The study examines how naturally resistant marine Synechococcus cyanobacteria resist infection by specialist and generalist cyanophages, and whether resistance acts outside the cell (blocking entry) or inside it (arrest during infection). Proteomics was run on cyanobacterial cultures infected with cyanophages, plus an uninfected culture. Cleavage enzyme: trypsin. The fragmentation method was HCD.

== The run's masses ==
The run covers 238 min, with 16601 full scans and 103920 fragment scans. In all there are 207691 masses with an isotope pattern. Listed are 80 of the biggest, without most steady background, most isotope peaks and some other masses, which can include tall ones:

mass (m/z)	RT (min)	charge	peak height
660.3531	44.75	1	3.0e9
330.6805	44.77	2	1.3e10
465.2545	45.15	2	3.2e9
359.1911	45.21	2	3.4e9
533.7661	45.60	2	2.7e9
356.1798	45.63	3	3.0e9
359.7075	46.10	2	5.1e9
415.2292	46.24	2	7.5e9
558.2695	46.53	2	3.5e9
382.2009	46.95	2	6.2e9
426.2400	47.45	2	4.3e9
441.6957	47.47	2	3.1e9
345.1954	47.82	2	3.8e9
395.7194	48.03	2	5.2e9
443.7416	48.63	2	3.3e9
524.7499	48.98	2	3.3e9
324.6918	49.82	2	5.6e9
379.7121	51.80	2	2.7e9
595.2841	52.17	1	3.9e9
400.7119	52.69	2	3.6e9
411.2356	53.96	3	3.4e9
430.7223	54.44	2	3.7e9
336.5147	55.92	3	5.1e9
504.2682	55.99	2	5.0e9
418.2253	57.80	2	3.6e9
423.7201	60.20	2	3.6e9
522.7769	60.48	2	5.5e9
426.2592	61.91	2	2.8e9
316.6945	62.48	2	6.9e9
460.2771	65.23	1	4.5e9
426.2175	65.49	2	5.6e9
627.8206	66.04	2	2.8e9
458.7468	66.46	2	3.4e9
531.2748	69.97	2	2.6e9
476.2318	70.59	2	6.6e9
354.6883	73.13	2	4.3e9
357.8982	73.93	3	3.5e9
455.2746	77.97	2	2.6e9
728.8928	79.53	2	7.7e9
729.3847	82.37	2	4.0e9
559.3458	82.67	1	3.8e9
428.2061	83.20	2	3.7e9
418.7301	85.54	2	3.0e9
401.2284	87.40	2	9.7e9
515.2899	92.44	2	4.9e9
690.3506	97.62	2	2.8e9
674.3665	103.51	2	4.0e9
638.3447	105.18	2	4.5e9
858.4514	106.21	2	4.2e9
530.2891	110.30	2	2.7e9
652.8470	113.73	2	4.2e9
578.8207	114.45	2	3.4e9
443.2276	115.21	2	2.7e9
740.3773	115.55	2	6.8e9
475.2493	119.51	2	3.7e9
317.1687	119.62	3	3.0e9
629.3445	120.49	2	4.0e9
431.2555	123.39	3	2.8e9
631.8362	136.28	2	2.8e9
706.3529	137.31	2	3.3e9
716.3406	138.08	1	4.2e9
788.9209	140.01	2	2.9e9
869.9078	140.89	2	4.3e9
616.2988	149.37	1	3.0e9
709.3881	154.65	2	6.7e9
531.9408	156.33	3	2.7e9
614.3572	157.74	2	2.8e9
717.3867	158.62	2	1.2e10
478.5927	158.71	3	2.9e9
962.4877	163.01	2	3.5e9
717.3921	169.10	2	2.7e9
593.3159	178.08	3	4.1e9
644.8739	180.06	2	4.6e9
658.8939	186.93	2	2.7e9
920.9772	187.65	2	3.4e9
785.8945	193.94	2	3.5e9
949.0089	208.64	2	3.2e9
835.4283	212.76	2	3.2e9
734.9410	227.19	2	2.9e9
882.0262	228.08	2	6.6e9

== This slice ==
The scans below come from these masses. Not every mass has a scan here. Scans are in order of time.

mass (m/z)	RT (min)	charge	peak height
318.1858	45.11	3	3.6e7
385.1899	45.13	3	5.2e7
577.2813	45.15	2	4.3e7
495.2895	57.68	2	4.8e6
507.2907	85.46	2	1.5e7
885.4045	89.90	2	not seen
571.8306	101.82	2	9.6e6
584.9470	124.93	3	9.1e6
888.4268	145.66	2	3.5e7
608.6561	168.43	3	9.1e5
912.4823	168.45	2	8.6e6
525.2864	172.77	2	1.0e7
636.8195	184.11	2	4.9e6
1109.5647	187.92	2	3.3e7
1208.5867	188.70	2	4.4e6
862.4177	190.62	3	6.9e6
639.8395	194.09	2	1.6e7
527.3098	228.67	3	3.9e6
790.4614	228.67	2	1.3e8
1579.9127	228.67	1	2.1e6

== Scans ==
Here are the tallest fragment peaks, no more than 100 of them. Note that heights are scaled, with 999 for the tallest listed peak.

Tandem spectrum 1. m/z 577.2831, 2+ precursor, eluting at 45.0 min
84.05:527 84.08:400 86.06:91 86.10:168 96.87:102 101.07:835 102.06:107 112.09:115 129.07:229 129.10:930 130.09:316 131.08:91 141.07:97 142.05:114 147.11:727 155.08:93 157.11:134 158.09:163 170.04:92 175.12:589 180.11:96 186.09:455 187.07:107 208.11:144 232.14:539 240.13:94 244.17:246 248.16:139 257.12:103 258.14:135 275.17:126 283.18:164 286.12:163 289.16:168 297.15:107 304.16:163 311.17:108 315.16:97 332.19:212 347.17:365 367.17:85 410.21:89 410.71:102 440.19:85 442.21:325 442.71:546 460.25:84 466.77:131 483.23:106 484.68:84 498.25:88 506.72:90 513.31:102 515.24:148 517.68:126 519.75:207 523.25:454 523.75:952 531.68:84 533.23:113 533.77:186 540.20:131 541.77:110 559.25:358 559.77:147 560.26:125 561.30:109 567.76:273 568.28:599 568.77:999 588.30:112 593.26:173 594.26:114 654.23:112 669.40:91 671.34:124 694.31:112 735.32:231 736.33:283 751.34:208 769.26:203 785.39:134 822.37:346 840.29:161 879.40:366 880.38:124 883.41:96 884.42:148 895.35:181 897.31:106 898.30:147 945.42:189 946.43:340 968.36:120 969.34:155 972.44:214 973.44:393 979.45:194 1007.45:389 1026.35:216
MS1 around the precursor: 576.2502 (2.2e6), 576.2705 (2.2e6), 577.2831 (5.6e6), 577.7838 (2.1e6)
Candidate sequences:
  RSYGETGAGQK - 0.99
Peak identities:
84.05 immonium E-H2O
84.08 immonium K-NH3
101.07 immonium Q
102.06 immonium E
112.09 immonium R-NH3
129.10 y1-H2O+
130.09 y1-NH3+
147.11 y1+
186.09 int GAG
257.12 int AGQ
258.14 y2-NH3+
275.17 y2+
315.16 y3-NH3+
332.19 y3+
367.17 b7-H2O++
460.25 y5+
561.30 y6+
568.28 precursor-H2O++
568.77 precursor-NH3++
593.26 b5+
694.31 b6+
751.34 b7+
822.37 b8+
879.40 b9+
979.45 y10-H2O+
1007.45 b10+

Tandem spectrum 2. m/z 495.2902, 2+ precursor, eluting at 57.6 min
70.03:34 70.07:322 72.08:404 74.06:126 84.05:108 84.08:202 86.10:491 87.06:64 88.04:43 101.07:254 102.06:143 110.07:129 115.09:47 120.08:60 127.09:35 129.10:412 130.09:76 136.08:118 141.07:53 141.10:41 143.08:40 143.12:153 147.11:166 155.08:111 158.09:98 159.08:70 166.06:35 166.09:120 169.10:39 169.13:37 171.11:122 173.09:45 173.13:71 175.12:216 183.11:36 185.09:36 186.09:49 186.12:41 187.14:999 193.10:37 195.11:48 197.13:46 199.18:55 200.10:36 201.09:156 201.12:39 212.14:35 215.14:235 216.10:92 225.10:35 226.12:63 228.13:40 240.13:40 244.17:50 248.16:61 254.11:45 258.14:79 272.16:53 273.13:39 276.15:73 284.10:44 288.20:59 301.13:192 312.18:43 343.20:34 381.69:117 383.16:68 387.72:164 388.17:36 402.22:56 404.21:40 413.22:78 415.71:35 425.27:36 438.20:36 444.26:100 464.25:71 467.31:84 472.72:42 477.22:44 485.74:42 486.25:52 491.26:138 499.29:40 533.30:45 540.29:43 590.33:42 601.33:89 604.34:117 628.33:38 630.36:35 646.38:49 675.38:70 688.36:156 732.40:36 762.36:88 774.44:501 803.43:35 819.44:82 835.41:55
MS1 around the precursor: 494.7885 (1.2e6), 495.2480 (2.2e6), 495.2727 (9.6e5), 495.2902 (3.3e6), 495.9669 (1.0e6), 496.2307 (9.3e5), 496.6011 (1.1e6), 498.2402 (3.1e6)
Candidate sequences:
  TLGALKEEK with an M+1 precursor - 0.99
Peak identities:
74.06 a1+
84.05 immonium E-H2O
84.08 immonium K-NH3
86.10 immonium L/I
102.06 immonium E
129.10 y1-H2O+
130.09 y1-NH3+
147.11 y1+
187.14 a2+
197.13 b2-H2O+
215.14 b2+
244.17 a3+
258.14 y2-H2O+
272.16 b3+
276.15 y2+
343.20 b4+
387.72 y7++
388.17 y3-NH3+
413.22 b8-NH3++
444.26 y8++
533.30 y4+
646.38 y5+
774.44 y7+

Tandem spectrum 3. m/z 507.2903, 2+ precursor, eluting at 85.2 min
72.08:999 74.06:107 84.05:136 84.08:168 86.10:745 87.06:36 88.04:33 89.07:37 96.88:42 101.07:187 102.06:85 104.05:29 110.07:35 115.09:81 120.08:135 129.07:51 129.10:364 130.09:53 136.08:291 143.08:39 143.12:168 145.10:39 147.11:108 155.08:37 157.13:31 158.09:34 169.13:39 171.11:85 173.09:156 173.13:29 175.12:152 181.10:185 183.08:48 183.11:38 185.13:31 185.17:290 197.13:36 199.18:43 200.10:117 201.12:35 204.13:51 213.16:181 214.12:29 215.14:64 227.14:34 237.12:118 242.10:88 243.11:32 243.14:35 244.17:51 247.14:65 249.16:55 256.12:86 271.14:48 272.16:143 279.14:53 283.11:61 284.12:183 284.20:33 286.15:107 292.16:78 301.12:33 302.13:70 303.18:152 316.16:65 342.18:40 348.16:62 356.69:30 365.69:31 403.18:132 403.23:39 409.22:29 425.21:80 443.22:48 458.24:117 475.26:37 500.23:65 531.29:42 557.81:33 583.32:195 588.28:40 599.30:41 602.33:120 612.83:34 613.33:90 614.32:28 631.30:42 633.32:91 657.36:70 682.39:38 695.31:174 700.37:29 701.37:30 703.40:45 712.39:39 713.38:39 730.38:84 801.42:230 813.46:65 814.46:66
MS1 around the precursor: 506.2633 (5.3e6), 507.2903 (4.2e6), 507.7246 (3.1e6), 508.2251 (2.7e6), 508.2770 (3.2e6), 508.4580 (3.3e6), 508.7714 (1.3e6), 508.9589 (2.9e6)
Candidate sequences:
  VLAQALDQR - 0.99
Peak identities:
72.08 immonium V
84.05 immonium Q-NH3
86.10 immonium L/I
88.04 immonium D
101.07 immonium Q
158.09 y1-NH3+
175.12 y1+
185.17 a2+
213.16 b2+
271.14 int AQA
284.20 b3+
286.15 y2-NH3+
303.18 y2+
356.69 y6-H2O++
365.69 y6++
531.29 y4+
602.33 y5+
730.38 y6+
801.42 y7+

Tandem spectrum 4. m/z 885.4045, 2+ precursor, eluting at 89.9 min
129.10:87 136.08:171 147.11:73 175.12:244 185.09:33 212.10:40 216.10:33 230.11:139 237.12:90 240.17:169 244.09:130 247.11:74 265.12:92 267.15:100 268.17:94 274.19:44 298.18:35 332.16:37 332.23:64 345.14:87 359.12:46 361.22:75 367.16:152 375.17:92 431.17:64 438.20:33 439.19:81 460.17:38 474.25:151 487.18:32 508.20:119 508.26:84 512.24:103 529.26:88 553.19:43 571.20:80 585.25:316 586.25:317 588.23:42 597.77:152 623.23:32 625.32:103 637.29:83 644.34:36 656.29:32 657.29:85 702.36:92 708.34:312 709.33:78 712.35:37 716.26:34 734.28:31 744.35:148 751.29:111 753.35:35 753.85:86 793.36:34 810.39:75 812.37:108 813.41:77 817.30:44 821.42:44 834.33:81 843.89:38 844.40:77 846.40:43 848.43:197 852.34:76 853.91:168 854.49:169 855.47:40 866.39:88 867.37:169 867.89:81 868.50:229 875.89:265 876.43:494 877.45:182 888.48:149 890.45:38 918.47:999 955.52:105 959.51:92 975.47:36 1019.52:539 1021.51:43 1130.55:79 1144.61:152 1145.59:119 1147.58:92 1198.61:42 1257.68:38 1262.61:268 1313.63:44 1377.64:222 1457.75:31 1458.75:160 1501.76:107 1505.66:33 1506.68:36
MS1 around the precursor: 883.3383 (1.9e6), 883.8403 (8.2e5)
Candidate sequences:
  YTQDN[Deamidated]QTPIAEM[Oxidation]SVR - 0.99
Peak identities:
136.08 immonium Y
175.12 y1+
237.12 a2+
247.11 b2-H2O+
265.12 b2+
274.19 y2+
345.14 int TQD
359.12 int QDN[Deamidated]
361.22 y3+
375.17 b3-H2O+
460.17 int TQDN[Deamidated]
487.18 int QDN[Deamidated]Q
508.20 b4+
508.26 y4+
623.23 b5+
637.29 y5+
644.34 y6-CH4SO+
708.34 y6+
744.35 y13-H2O++
751.29 b6+
753.35 y13++
821.42 y7+
834.33 b7-H2O+
852.34 b7+
918.47 y8+
955.52 y9-CH4SO+
1019.52 y9+
1130.55 y10-NH3+
1147.58 y10+
1198.61 y11-CH4SO+
1262.61 y11+
1313.63 y12-CH4SO+
1377.64 y12+

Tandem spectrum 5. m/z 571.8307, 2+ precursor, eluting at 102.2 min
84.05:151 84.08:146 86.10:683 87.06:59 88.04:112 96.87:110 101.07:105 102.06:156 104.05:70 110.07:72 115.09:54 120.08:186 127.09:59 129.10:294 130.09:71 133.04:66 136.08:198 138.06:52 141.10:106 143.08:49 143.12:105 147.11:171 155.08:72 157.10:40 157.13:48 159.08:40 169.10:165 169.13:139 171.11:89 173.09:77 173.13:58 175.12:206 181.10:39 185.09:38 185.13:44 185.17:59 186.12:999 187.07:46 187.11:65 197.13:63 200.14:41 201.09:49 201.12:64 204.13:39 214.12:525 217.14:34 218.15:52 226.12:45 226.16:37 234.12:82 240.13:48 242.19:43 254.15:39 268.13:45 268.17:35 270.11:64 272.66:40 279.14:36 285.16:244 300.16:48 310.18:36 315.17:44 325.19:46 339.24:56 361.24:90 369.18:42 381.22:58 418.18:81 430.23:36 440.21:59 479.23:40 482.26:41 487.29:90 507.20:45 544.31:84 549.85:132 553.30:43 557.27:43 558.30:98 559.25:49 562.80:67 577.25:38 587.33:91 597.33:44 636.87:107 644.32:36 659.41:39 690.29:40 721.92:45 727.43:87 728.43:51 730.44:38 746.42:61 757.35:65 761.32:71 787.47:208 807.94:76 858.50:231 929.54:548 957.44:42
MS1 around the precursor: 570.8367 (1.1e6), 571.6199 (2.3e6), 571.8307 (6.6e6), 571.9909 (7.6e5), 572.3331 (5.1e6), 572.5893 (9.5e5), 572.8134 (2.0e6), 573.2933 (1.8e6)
Candidate sequences:
  NVAAGANAITLK - 0.99
Peak identities:
84.08 immonium K-NH3
86.10 immonium L/I
87.06 a1+
129.10 y1-H2O+
130.09 y1-NH3+
147.11 y1+
186.12 a2+
214.12 b2+
242.19 y2-H2O+
268.13 b3-NH3+
285.16 b3+
361.24 y3+
659.41 y6+
787.47 y8+
858.50 y9+
929.54 y10+

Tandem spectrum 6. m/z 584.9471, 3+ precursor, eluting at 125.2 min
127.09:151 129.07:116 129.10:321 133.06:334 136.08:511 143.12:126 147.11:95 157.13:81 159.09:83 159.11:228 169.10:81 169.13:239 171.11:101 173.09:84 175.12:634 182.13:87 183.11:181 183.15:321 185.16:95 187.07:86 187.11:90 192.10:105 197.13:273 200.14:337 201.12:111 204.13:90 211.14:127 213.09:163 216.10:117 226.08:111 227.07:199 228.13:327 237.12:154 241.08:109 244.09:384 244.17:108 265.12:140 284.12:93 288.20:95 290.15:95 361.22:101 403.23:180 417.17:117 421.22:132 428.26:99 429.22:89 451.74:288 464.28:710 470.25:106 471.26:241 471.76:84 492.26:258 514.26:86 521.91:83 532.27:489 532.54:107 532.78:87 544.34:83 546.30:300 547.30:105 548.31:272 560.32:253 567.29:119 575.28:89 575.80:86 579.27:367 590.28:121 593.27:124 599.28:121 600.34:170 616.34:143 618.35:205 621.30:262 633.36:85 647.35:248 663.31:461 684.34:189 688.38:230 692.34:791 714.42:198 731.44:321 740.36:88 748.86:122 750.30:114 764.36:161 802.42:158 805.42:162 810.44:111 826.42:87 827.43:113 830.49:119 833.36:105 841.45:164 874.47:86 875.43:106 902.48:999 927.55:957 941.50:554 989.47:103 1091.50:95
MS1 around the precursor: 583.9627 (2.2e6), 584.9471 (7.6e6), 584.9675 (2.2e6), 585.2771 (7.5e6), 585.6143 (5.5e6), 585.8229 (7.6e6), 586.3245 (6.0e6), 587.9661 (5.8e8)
Against scan 4, the neutral mass is about 16.97 Da lighter. Recurring here: scan 4's b2+, y1+ and y3+.
Candidate sequences:
  YTQDNQTPIAEMSVR - 0.99
Peak identities:
136.08 immonium Y
175.12 y1+
237.12 a2+
265.12 b2+
361.22 y3+
451.74 y8++
492.26 y4+
579.27 precursor-NH3+++
621.30 y5+
692.34 y6+
750.30 b6+
805.42 y7+
902.48 y8+

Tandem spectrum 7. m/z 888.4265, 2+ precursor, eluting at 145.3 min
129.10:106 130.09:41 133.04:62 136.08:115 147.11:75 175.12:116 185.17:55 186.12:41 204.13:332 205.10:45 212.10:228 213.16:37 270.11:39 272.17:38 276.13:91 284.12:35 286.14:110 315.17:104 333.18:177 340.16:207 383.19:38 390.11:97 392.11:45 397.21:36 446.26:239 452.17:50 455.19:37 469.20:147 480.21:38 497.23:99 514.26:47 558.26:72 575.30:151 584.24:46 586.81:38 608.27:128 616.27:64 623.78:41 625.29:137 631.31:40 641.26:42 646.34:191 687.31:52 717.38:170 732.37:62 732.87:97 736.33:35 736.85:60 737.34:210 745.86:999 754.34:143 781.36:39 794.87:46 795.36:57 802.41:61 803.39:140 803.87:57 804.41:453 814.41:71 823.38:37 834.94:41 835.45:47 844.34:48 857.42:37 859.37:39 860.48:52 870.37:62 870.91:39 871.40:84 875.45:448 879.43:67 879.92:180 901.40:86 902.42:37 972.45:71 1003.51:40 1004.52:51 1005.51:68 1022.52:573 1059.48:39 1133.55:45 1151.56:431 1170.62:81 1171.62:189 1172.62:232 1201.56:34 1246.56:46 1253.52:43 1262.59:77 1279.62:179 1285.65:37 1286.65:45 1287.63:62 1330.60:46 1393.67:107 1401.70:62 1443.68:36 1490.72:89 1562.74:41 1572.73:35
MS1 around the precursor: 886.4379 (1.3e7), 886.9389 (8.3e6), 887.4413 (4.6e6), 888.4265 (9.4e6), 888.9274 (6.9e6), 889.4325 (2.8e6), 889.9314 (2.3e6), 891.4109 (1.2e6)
Candidate sequences:
  IGDPNQEFASAAELEGK - 0.99
Peak identities:
129.10 y1-H2O+
130.09 y1-NH3+
147.11 y1+
186.12 y2-H2O+
204.13 y2+
212.10 int PN
270.11 int GDP
286.14 b3+
315.17 y3-H2O+
333.18 y3+
340.16 int PNQ
383.19 b4+
446.26 y4+
455.19 int DPNQ
469.20 int PNQE
480.21 b5-NH3+
497.23 b5+
575.30 y5+
608.27 b6-NH3+
625.29 b6+
631.31 y12-H2O++
646.34 y6+
687.31 int PNQEFA
717.38 y7+
736.33 b7-H2O+
736.85 y14-H2O++
737.34 y14-NH3++
745.86 y14++
754.34 b7+
794.87 y15-NH3++
804.41 y8+
823.38 y16-NH3++
875.45 y9+
879.43 precursor-H2O++
879.92 precursor-NH3++
901.40 b8+
972.45 b9+
1022.52 y10+
1059.48 b10+
1133.55 y11-H2O+
1151.56 y11+
1201.56 b12+
1262.59 y12-NH3+
1279.62 y12+
1330.60 b13+
1393.67 y13+
1443.68 b14+
1490.72 y14+
1572.73 b15+

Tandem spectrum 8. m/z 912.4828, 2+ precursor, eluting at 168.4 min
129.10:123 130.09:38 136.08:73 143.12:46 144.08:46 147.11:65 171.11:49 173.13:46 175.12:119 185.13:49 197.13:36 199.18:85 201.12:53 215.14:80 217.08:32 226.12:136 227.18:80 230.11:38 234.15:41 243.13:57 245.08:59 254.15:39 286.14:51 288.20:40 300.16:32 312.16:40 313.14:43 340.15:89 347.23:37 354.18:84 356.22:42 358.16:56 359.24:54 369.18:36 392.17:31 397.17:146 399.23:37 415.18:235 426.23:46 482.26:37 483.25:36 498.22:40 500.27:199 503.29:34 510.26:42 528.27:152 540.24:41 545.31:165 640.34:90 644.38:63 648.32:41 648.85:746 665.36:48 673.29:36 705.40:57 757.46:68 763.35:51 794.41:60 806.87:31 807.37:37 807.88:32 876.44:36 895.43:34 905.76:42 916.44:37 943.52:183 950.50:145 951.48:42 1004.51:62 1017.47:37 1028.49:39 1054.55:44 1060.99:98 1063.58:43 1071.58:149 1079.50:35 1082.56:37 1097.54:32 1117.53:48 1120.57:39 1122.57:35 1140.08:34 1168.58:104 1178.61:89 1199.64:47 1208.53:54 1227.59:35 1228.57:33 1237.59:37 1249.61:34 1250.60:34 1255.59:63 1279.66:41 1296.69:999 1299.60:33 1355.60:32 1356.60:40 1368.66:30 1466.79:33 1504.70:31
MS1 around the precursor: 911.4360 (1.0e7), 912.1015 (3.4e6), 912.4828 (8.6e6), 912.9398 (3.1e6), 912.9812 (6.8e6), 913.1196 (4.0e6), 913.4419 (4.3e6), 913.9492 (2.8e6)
Candidate sequences:
  EDLGLPQQGELVGEAIR - 0.99
Peak identities:
143.12 int LG-CO
171.11 int LG
175.12 y1+
185.13 int AI
215.14 int EL-CO
217.08 a2+
226.12 int PQ
243.13 int EL
245.08 b2+
286.14 int DLG
288.20 y2+
300.16 int GEL
340.15 b3-H2O+
354.18 int PQQ
358.16 b3+
359.24 y3+
397.17 b4-H2O+
399.23 int DLGL
415.18 b4+
500.27 a5+
510.26 b5-H2O+
528.27 b5+
540.24 int PQQGE
545.31 y5+
640.34 y12-NH3++
644.38 y6+
648.85 y12++
705.40 y13++
757.46 y7+
943.52 y9+
1054.55 y10-NH3+
1071.58 y10+
1199.64 y11+
1279.66 b12+
1296.69 y12+
1466.79 y14+

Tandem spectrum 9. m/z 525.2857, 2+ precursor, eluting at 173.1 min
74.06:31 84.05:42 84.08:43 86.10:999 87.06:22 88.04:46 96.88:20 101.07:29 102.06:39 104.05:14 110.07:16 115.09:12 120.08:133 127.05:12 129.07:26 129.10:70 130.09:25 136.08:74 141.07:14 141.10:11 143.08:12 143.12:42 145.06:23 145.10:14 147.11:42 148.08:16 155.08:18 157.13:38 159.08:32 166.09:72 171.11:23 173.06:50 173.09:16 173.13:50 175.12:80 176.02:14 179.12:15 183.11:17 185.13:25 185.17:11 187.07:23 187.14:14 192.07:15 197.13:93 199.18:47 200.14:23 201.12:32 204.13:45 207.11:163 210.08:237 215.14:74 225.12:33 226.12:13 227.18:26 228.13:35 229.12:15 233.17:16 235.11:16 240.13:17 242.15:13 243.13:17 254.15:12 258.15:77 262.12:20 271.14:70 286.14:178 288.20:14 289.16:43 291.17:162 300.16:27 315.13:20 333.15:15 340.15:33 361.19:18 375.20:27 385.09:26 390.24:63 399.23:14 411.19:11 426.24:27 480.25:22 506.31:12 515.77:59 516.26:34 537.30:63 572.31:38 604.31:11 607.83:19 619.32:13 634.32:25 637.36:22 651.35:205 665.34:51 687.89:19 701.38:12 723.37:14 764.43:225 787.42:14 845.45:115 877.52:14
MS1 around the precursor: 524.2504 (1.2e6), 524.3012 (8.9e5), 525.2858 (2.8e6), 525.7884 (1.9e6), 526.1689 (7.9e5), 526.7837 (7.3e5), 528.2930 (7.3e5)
Candidate sequences:
  DGLLNFVSGK - 0.99
Peak identities:
84.08 immonium K-NH3
86.10 immonium L/I
87.06 immonium N
88.04 a1+
120.08 immonium F
129.10 y1-H2O+
130.09 y1-NH3+
143.12 int GL-CO
145.06 a2+
147.11 y1+
171.11 int GL
173.06 b2+
199.18 int LL-CO
200.14 int LN-CO
204.13 y2+
227.18 int LL
228.13 int LN
258.15 a3+
262.12 int NF
286.14 b3+
291.17 y3+
361.19 int NFV
375.20 int LNF
390.24 y4+
399.23 b4+
537.30 y5+
634.32 y6-NH3+
651.35 y6+
764.43 y7+
877.52 y8+

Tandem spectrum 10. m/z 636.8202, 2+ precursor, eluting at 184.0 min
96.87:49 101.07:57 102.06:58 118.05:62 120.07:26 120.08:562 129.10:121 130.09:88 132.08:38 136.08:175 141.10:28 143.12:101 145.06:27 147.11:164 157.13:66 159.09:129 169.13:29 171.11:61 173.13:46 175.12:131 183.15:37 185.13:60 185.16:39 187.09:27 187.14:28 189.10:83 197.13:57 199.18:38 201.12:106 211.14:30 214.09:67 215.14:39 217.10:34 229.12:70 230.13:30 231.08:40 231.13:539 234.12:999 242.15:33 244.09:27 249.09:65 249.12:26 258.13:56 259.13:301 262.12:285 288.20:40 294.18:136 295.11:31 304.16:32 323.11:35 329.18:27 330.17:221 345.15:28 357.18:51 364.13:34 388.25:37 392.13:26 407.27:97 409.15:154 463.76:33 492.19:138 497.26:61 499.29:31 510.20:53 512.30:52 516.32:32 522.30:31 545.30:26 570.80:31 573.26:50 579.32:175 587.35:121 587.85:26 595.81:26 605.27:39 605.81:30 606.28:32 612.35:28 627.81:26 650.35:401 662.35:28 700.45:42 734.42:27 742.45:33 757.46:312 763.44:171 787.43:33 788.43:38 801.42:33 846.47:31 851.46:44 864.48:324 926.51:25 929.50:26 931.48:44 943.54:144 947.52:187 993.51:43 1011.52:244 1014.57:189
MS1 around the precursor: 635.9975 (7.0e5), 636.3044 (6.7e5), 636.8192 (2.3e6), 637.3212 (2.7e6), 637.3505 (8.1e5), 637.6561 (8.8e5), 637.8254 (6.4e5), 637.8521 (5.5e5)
Candidate sequences:
  [Carbamidomethyl]-GFM[Oxidation]TIAGDLFK - 0.65
Peak identities:
120.08 immonium F
129.10 y1-H2O+
130.09 y1-NH3+
147.11 y1+
157.13 int IA-CO
185.13 int IA
187.14 int TI-CO
197.13 int TI-H2O
201.12 int DL-CO
215.14 int TI
229.12 int DL
231.08 int M[Oxidation]T-H2O
234.12 a2+
242.15 int IAG
244.09 int AGD
249.09 int M[Oxidation]T
262.12 b2+
294.18 y2+
295.11 int FM[Oxidation]
345.15 b3-CH4SO+
357.18 int IAGD
407.27 y3+
409.15 b3+
492.19 b4-H2O+
497.26 y9-H2O++
510.20 b4+
570.80 y10-H2O++
579.32 y5+
627.81 precursor-H2O++
650.35 y6+
763.44 y7+
846.47 y8-H2O+
864.48 y8+
947.52 y9-CH4SO+
993.51 y9-H2O+
1011.52 y9+

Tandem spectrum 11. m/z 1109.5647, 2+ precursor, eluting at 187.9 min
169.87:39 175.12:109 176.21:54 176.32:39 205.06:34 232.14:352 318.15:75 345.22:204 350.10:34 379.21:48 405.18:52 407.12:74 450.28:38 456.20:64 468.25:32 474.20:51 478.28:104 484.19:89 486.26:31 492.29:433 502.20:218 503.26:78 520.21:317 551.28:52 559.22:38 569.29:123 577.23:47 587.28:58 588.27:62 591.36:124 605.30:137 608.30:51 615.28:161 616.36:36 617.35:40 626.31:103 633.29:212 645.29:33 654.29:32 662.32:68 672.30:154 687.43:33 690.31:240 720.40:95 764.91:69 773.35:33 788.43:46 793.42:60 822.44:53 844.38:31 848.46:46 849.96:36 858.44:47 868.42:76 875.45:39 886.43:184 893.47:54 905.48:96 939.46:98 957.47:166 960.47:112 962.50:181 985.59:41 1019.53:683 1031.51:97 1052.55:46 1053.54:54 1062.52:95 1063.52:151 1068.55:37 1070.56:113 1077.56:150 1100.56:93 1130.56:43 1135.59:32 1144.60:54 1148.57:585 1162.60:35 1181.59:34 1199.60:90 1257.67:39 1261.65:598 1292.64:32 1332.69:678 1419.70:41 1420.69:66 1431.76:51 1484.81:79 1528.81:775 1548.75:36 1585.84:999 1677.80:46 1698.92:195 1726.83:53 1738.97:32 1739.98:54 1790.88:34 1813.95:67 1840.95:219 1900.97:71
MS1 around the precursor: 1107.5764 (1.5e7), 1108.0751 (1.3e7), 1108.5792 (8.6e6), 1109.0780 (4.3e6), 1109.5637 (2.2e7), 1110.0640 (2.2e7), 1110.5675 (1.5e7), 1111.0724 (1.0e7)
Candidate sequences:
  LGM[Oxidation]SDLGPVALEGGGQEVFLGR - 0.99
Peak identities:
175.12 y1+
205.06 int GM[Oxidation]
232.14 y2+
318.15 b3+
345.22 y3+
350.10 int M[Oxidation]SD
405.18 b4+
407.12 int GM[Oxidation]SD
492.29 y4+
502.20 b5-H2O+
520.21 b5+
569.29 b6-CH4SO+
591.36 y5+
605.30 a6+
615.28 b6-H2O+
626.31 b7-CH4SO+
633.29 b6+
662.32 a7+
672.30 b7-H2O+
690.31 b7+
720.40 y6+
764.91 y15++
793.42 y16++
822.44 b9-CH4SO+
848.46 y7+
849.96 y17++
858.44 a9+
868.42 b9-H2O+
886.43 b9+
893.47 b10-CH4SO+
905.48 y8+
939.46 b10-H2O+
957.47 b10+
962.50 y9+
1019.53 y10+
1052.55 b11-H2O+
1070.56 b11+
1077.56 precursor-CH4SO++
1100.56 precursor-H2O++
1130.56 y11-H2O+
1135.59 b12-CH4SO+
1148.57 y11+
1181.59 b12-H2O+
1199.60 b12+
1261.65 y12+
1332.69 y13+
1431.76 y14+
1528.81 y15+
1585.84 y16+
1698.92 y17+
1726.83 b18+
1813.95 y18+
1900.97 y19+

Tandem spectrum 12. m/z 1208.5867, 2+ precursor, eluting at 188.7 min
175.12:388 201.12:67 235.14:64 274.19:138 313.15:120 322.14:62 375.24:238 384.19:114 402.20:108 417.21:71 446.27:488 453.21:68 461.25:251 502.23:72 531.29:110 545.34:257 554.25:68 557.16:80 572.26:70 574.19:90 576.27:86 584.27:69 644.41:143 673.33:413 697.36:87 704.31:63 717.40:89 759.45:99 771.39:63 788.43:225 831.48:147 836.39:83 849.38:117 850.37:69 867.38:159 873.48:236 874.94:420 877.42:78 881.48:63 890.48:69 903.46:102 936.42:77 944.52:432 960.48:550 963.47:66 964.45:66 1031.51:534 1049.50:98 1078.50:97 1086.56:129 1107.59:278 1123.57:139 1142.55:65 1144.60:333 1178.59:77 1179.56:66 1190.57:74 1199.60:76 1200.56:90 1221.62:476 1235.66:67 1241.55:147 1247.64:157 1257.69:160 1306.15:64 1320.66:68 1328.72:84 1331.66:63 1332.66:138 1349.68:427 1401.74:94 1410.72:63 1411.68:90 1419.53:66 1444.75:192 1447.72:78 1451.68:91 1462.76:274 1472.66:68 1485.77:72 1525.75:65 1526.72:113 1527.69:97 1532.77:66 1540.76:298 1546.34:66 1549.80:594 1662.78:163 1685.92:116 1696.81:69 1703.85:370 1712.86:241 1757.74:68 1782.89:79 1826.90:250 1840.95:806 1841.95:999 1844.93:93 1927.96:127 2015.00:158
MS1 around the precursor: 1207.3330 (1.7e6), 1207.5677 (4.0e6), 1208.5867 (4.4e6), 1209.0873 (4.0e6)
Candidate sequences:
  TASAASTNYSLQNYANDVVATVR - 0.99
Peak identities:
175.12 y1+
201.12 int SL
274.19 y2+
313.15 b4-H2O+
375.24 y3+
384.19 b5-H2O+
402.20 b5+
446.27 y4+
545.34 y5+
572.26 b7-H2O+
644.41 y6+
704.31 b8+
849.38 b9-H2O+
850.37 b9-NH3+
867.38 b9+
873.48 y8+
936.42 b10-H2O+
944.52 y9+
1049.50 b11-H2O+
1107.59 y10+
1199.60 precursor-H2O++
1221.62 y11+
1331.66 y12-H2O+
1332.66 y12-NH3+
1349.68 y12+
1444.75 y13-H2O+
1462.76 y13+
1472.66 b14+
1532.77 y14-NH3+
1549.80 y14+
1712.86 y15+
1826.90 y16+
1927.96 y17+
2015.00 y18+

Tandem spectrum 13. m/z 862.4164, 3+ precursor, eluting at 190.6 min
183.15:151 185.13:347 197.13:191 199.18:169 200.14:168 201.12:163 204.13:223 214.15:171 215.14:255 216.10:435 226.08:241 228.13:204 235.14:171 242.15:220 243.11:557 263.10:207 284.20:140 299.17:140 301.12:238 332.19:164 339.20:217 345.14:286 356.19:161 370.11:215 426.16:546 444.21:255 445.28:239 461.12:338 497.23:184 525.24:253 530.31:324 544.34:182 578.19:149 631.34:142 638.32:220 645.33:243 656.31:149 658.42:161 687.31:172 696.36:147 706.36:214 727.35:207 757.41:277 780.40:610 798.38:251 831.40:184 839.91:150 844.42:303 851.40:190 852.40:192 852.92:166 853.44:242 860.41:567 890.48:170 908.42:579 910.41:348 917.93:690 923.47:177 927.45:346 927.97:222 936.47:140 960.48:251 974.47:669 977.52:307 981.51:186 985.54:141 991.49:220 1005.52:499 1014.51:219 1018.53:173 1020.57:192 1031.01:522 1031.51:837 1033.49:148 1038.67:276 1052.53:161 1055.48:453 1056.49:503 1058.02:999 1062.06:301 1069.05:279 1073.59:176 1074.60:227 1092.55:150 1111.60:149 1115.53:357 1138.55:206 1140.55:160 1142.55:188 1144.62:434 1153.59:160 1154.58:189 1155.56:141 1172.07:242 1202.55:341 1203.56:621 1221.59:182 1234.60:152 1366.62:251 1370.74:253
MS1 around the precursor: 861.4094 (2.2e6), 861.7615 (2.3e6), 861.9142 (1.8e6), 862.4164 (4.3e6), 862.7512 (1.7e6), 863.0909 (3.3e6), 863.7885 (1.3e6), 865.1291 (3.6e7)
Candidate sequences:
  FDYVLIDC[Carbamidomethyl]PAGIEDGFKN[Deamidated]AAAAAR - 0.98
Peak identities:
242.15 int AGI
263.10 b2+
339.20 int PAGI
426.16 b3+
525.24 b4+
530.31 y6+
638.32 b5+
645.33 y7+
696.36 y14++
780.40 y16++
851.40 y17-H2O++
860.41 y17++
917.93 y18++
974.47 y19++
977.52 y10+
1031.01 y20++
1031.51 y20++ iso1
1055.48 b19-NH3++
1092.55 y11+
1221.59 y12+

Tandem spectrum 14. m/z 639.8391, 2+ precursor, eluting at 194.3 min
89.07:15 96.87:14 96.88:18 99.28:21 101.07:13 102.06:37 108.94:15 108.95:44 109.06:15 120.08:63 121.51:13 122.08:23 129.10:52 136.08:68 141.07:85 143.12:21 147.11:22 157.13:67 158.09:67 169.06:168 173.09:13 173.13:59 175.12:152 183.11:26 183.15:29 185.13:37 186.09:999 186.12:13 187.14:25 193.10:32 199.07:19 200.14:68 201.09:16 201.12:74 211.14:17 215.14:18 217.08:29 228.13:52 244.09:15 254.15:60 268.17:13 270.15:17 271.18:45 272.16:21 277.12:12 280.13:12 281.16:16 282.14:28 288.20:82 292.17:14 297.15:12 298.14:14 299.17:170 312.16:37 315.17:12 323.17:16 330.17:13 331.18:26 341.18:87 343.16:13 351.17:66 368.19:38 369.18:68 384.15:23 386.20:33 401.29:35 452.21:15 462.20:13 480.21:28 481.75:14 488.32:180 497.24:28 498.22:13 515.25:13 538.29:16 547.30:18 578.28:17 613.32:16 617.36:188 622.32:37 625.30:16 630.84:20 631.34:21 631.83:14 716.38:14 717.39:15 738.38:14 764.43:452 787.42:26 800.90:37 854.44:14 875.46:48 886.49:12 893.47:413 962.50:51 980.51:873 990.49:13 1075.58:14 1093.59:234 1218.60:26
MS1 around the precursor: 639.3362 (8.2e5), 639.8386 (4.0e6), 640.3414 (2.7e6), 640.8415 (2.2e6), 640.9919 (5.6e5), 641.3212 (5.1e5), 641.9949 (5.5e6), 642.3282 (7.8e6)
Candidate sequences:
  ANLSEFESLLR - 0.99
Peak identities:
102.06 immonium E
120.08 immonium F
158.09 a2+
169.06 b2-NH3+
173.13 int LS-CO
175.12 y1+
183.11 int LS-H2O
186.09 b2+
199.07 int SE-H2O
200.14 int NL-CO
201.12 int LS
217.08 int SE
228.13 int NL
271.18 a3+
277.12 int EF
281.16 b3-H2O+
282.14 b3-NH3+
288.20 y2+
297.15 int NLS-H2O
299.17 b3+
312.16 int LSE-H2O
315.17 int NLS
330.17 int LSE
368.19 b4-H2O+
369.18 b4-NH3+
386.20 b4+
401.29 y3+
481.75 y8-H2O++
488.32 y4+
497.24 b5-H2O+
498.22 b5-NH3+
515.25 b5+
538.29 y9-H2O++
547.30 y9++
617.36 y5+
630.84 precursor-H2O++
631.34 precursor-H2O++ iso1
764.43 y6+
875.46 y7-H2O+
893.47 y7+
962.50 y8-H2O+
980.51 y8+
1075.58 y9-H2O+
1093.59 y9+

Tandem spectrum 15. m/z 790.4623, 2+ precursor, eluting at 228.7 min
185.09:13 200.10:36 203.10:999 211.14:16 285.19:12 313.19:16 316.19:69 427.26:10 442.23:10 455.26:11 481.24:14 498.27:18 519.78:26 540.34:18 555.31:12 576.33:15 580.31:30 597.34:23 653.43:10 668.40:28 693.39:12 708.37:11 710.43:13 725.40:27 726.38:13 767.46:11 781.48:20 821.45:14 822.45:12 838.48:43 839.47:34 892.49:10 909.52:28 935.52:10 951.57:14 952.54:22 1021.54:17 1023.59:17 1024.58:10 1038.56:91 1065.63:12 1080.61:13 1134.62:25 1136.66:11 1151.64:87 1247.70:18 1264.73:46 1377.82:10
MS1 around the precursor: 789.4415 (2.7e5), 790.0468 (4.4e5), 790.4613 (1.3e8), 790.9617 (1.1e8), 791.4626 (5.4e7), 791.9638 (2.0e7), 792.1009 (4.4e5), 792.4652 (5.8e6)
Candidate sequences:
  GAALNAVQLAELLLPS - 0.90
Peak identities:
185.09 y2-H2O+
200.10 b3+
203.10 y2+
211.14 int LP
285.19 a4+
313.19 b4+
316.19 y3+
442.23 int QLAE
481.24 b6-NH3+
498.27 b6+
580.31 b7-NH3+
597.34 b7+
708.37 b8-NH3+
821.45 b9-NH3+
838.48 b9+
892.49 b10-NH3+
909.52 b10+
1021.54 b11-NH3+
1038.56 b11+
1134.62 b12-NH3+
1136.66 y11-NH3+
1151.64 b12+
1247.70 b13-NH3+
1264.73 b13+
1377.82 b14+

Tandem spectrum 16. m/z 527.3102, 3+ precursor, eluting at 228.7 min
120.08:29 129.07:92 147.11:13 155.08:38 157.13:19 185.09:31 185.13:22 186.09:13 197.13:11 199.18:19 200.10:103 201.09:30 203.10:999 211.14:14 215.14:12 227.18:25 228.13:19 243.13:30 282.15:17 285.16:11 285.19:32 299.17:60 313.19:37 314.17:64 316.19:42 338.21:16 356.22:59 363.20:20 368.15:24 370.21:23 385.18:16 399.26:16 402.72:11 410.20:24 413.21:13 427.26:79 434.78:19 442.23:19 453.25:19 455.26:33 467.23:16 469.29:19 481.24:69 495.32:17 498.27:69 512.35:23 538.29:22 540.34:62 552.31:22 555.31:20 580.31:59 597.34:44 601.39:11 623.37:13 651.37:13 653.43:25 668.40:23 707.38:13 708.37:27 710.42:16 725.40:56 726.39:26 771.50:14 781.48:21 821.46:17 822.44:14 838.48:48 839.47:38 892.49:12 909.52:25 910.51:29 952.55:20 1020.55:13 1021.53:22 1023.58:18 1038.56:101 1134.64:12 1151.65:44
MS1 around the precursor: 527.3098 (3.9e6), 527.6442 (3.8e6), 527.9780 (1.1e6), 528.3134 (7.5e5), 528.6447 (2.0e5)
Same neutral mass as scan 15, at another charge and at about the same time. Shared peaks include that scan's b6+, b7+, b9+, b10+, b11+, b12+, y2+ and y3+.
Candidate sequences:
  GAALNAVQLAELLLPS - 0.90
Peak identities:
129.07 b2+
157.13 int AL-CO
185.09 y2-H2O+
185.13 int AL
186.09 int NA
199.18 int LL-CO
200.10 b3+
201.09 int AE
203.10 y2+
211.14 int LP
215.14 int EL-CO
227.18 int LL
228.13 int LN
243.13 int EL
285.19 a4+
299.17 int ALN
313.19 b4+
314.17 int LAE
316.19 y3+
338.21 int ELL-H2O
356.22 int ELL
370.21 int AALN
410.20 b5-NH3+
413.21 int NAVQ
427.26 int LAEL
442.23 int QLAE
481.24 b6-NH3+
498.27 b6+
580.31 b7-NH3+
597.34 b7+
707.38 b8-H2O+
708.37 b8-NH3+
725.40 b8+
821.46 b9-NH3+
838.48 b9+
892.49 b10-NH3+
909.52 b10+
1020.55 b11-H2O+
1021.53 b11-NH3+
1038.56 b11+
1151.65 b12+

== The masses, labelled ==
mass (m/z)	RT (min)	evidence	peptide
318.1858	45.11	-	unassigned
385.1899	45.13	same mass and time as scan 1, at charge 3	RSYGETGAGQK
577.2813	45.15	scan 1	RSYGETGAGQK
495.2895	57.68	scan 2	TLGALKEEK with an M+1 precursor
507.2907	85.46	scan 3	VLAQALDQR
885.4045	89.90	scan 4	YTQDN[Deamidated]QTPIAEM[Oxidation]SVR
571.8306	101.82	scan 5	NVAAGANAITLK
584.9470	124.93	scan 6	YTQDNQTPIAEMSVR
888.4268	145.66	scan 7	IGDPNQEFASAAELEGK
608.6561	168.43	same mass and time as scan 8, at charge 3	EDLGLPQQGELVGEAIR
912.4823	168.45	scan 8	EDLGLPQQGELVGEAIR
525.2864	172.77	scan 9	DGLLNFVSGK
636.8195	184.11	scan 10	[Carbamidomethyl]-GFM[Oxidation]TIAGDLFK (uncertain)
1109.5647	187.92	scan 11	LGM[Oxidation]SDLGPVALEGGGQEVFLGR
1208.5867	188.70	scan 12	TASAASTNYSLQNYANDVVATVR
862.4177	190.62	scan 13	FDYVLIDC[Carbamidomethyl]PAGIEDGFKN[Deamidated]AAAAAR
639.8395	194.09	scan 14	ANLSEFESLLR
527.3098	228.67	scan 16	GAALNAVQLAELLLPS
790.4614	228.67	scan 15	GAALNAVQLAELLLPS
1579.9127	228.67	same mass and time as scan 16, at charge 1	GAALNAVQLAELLLPS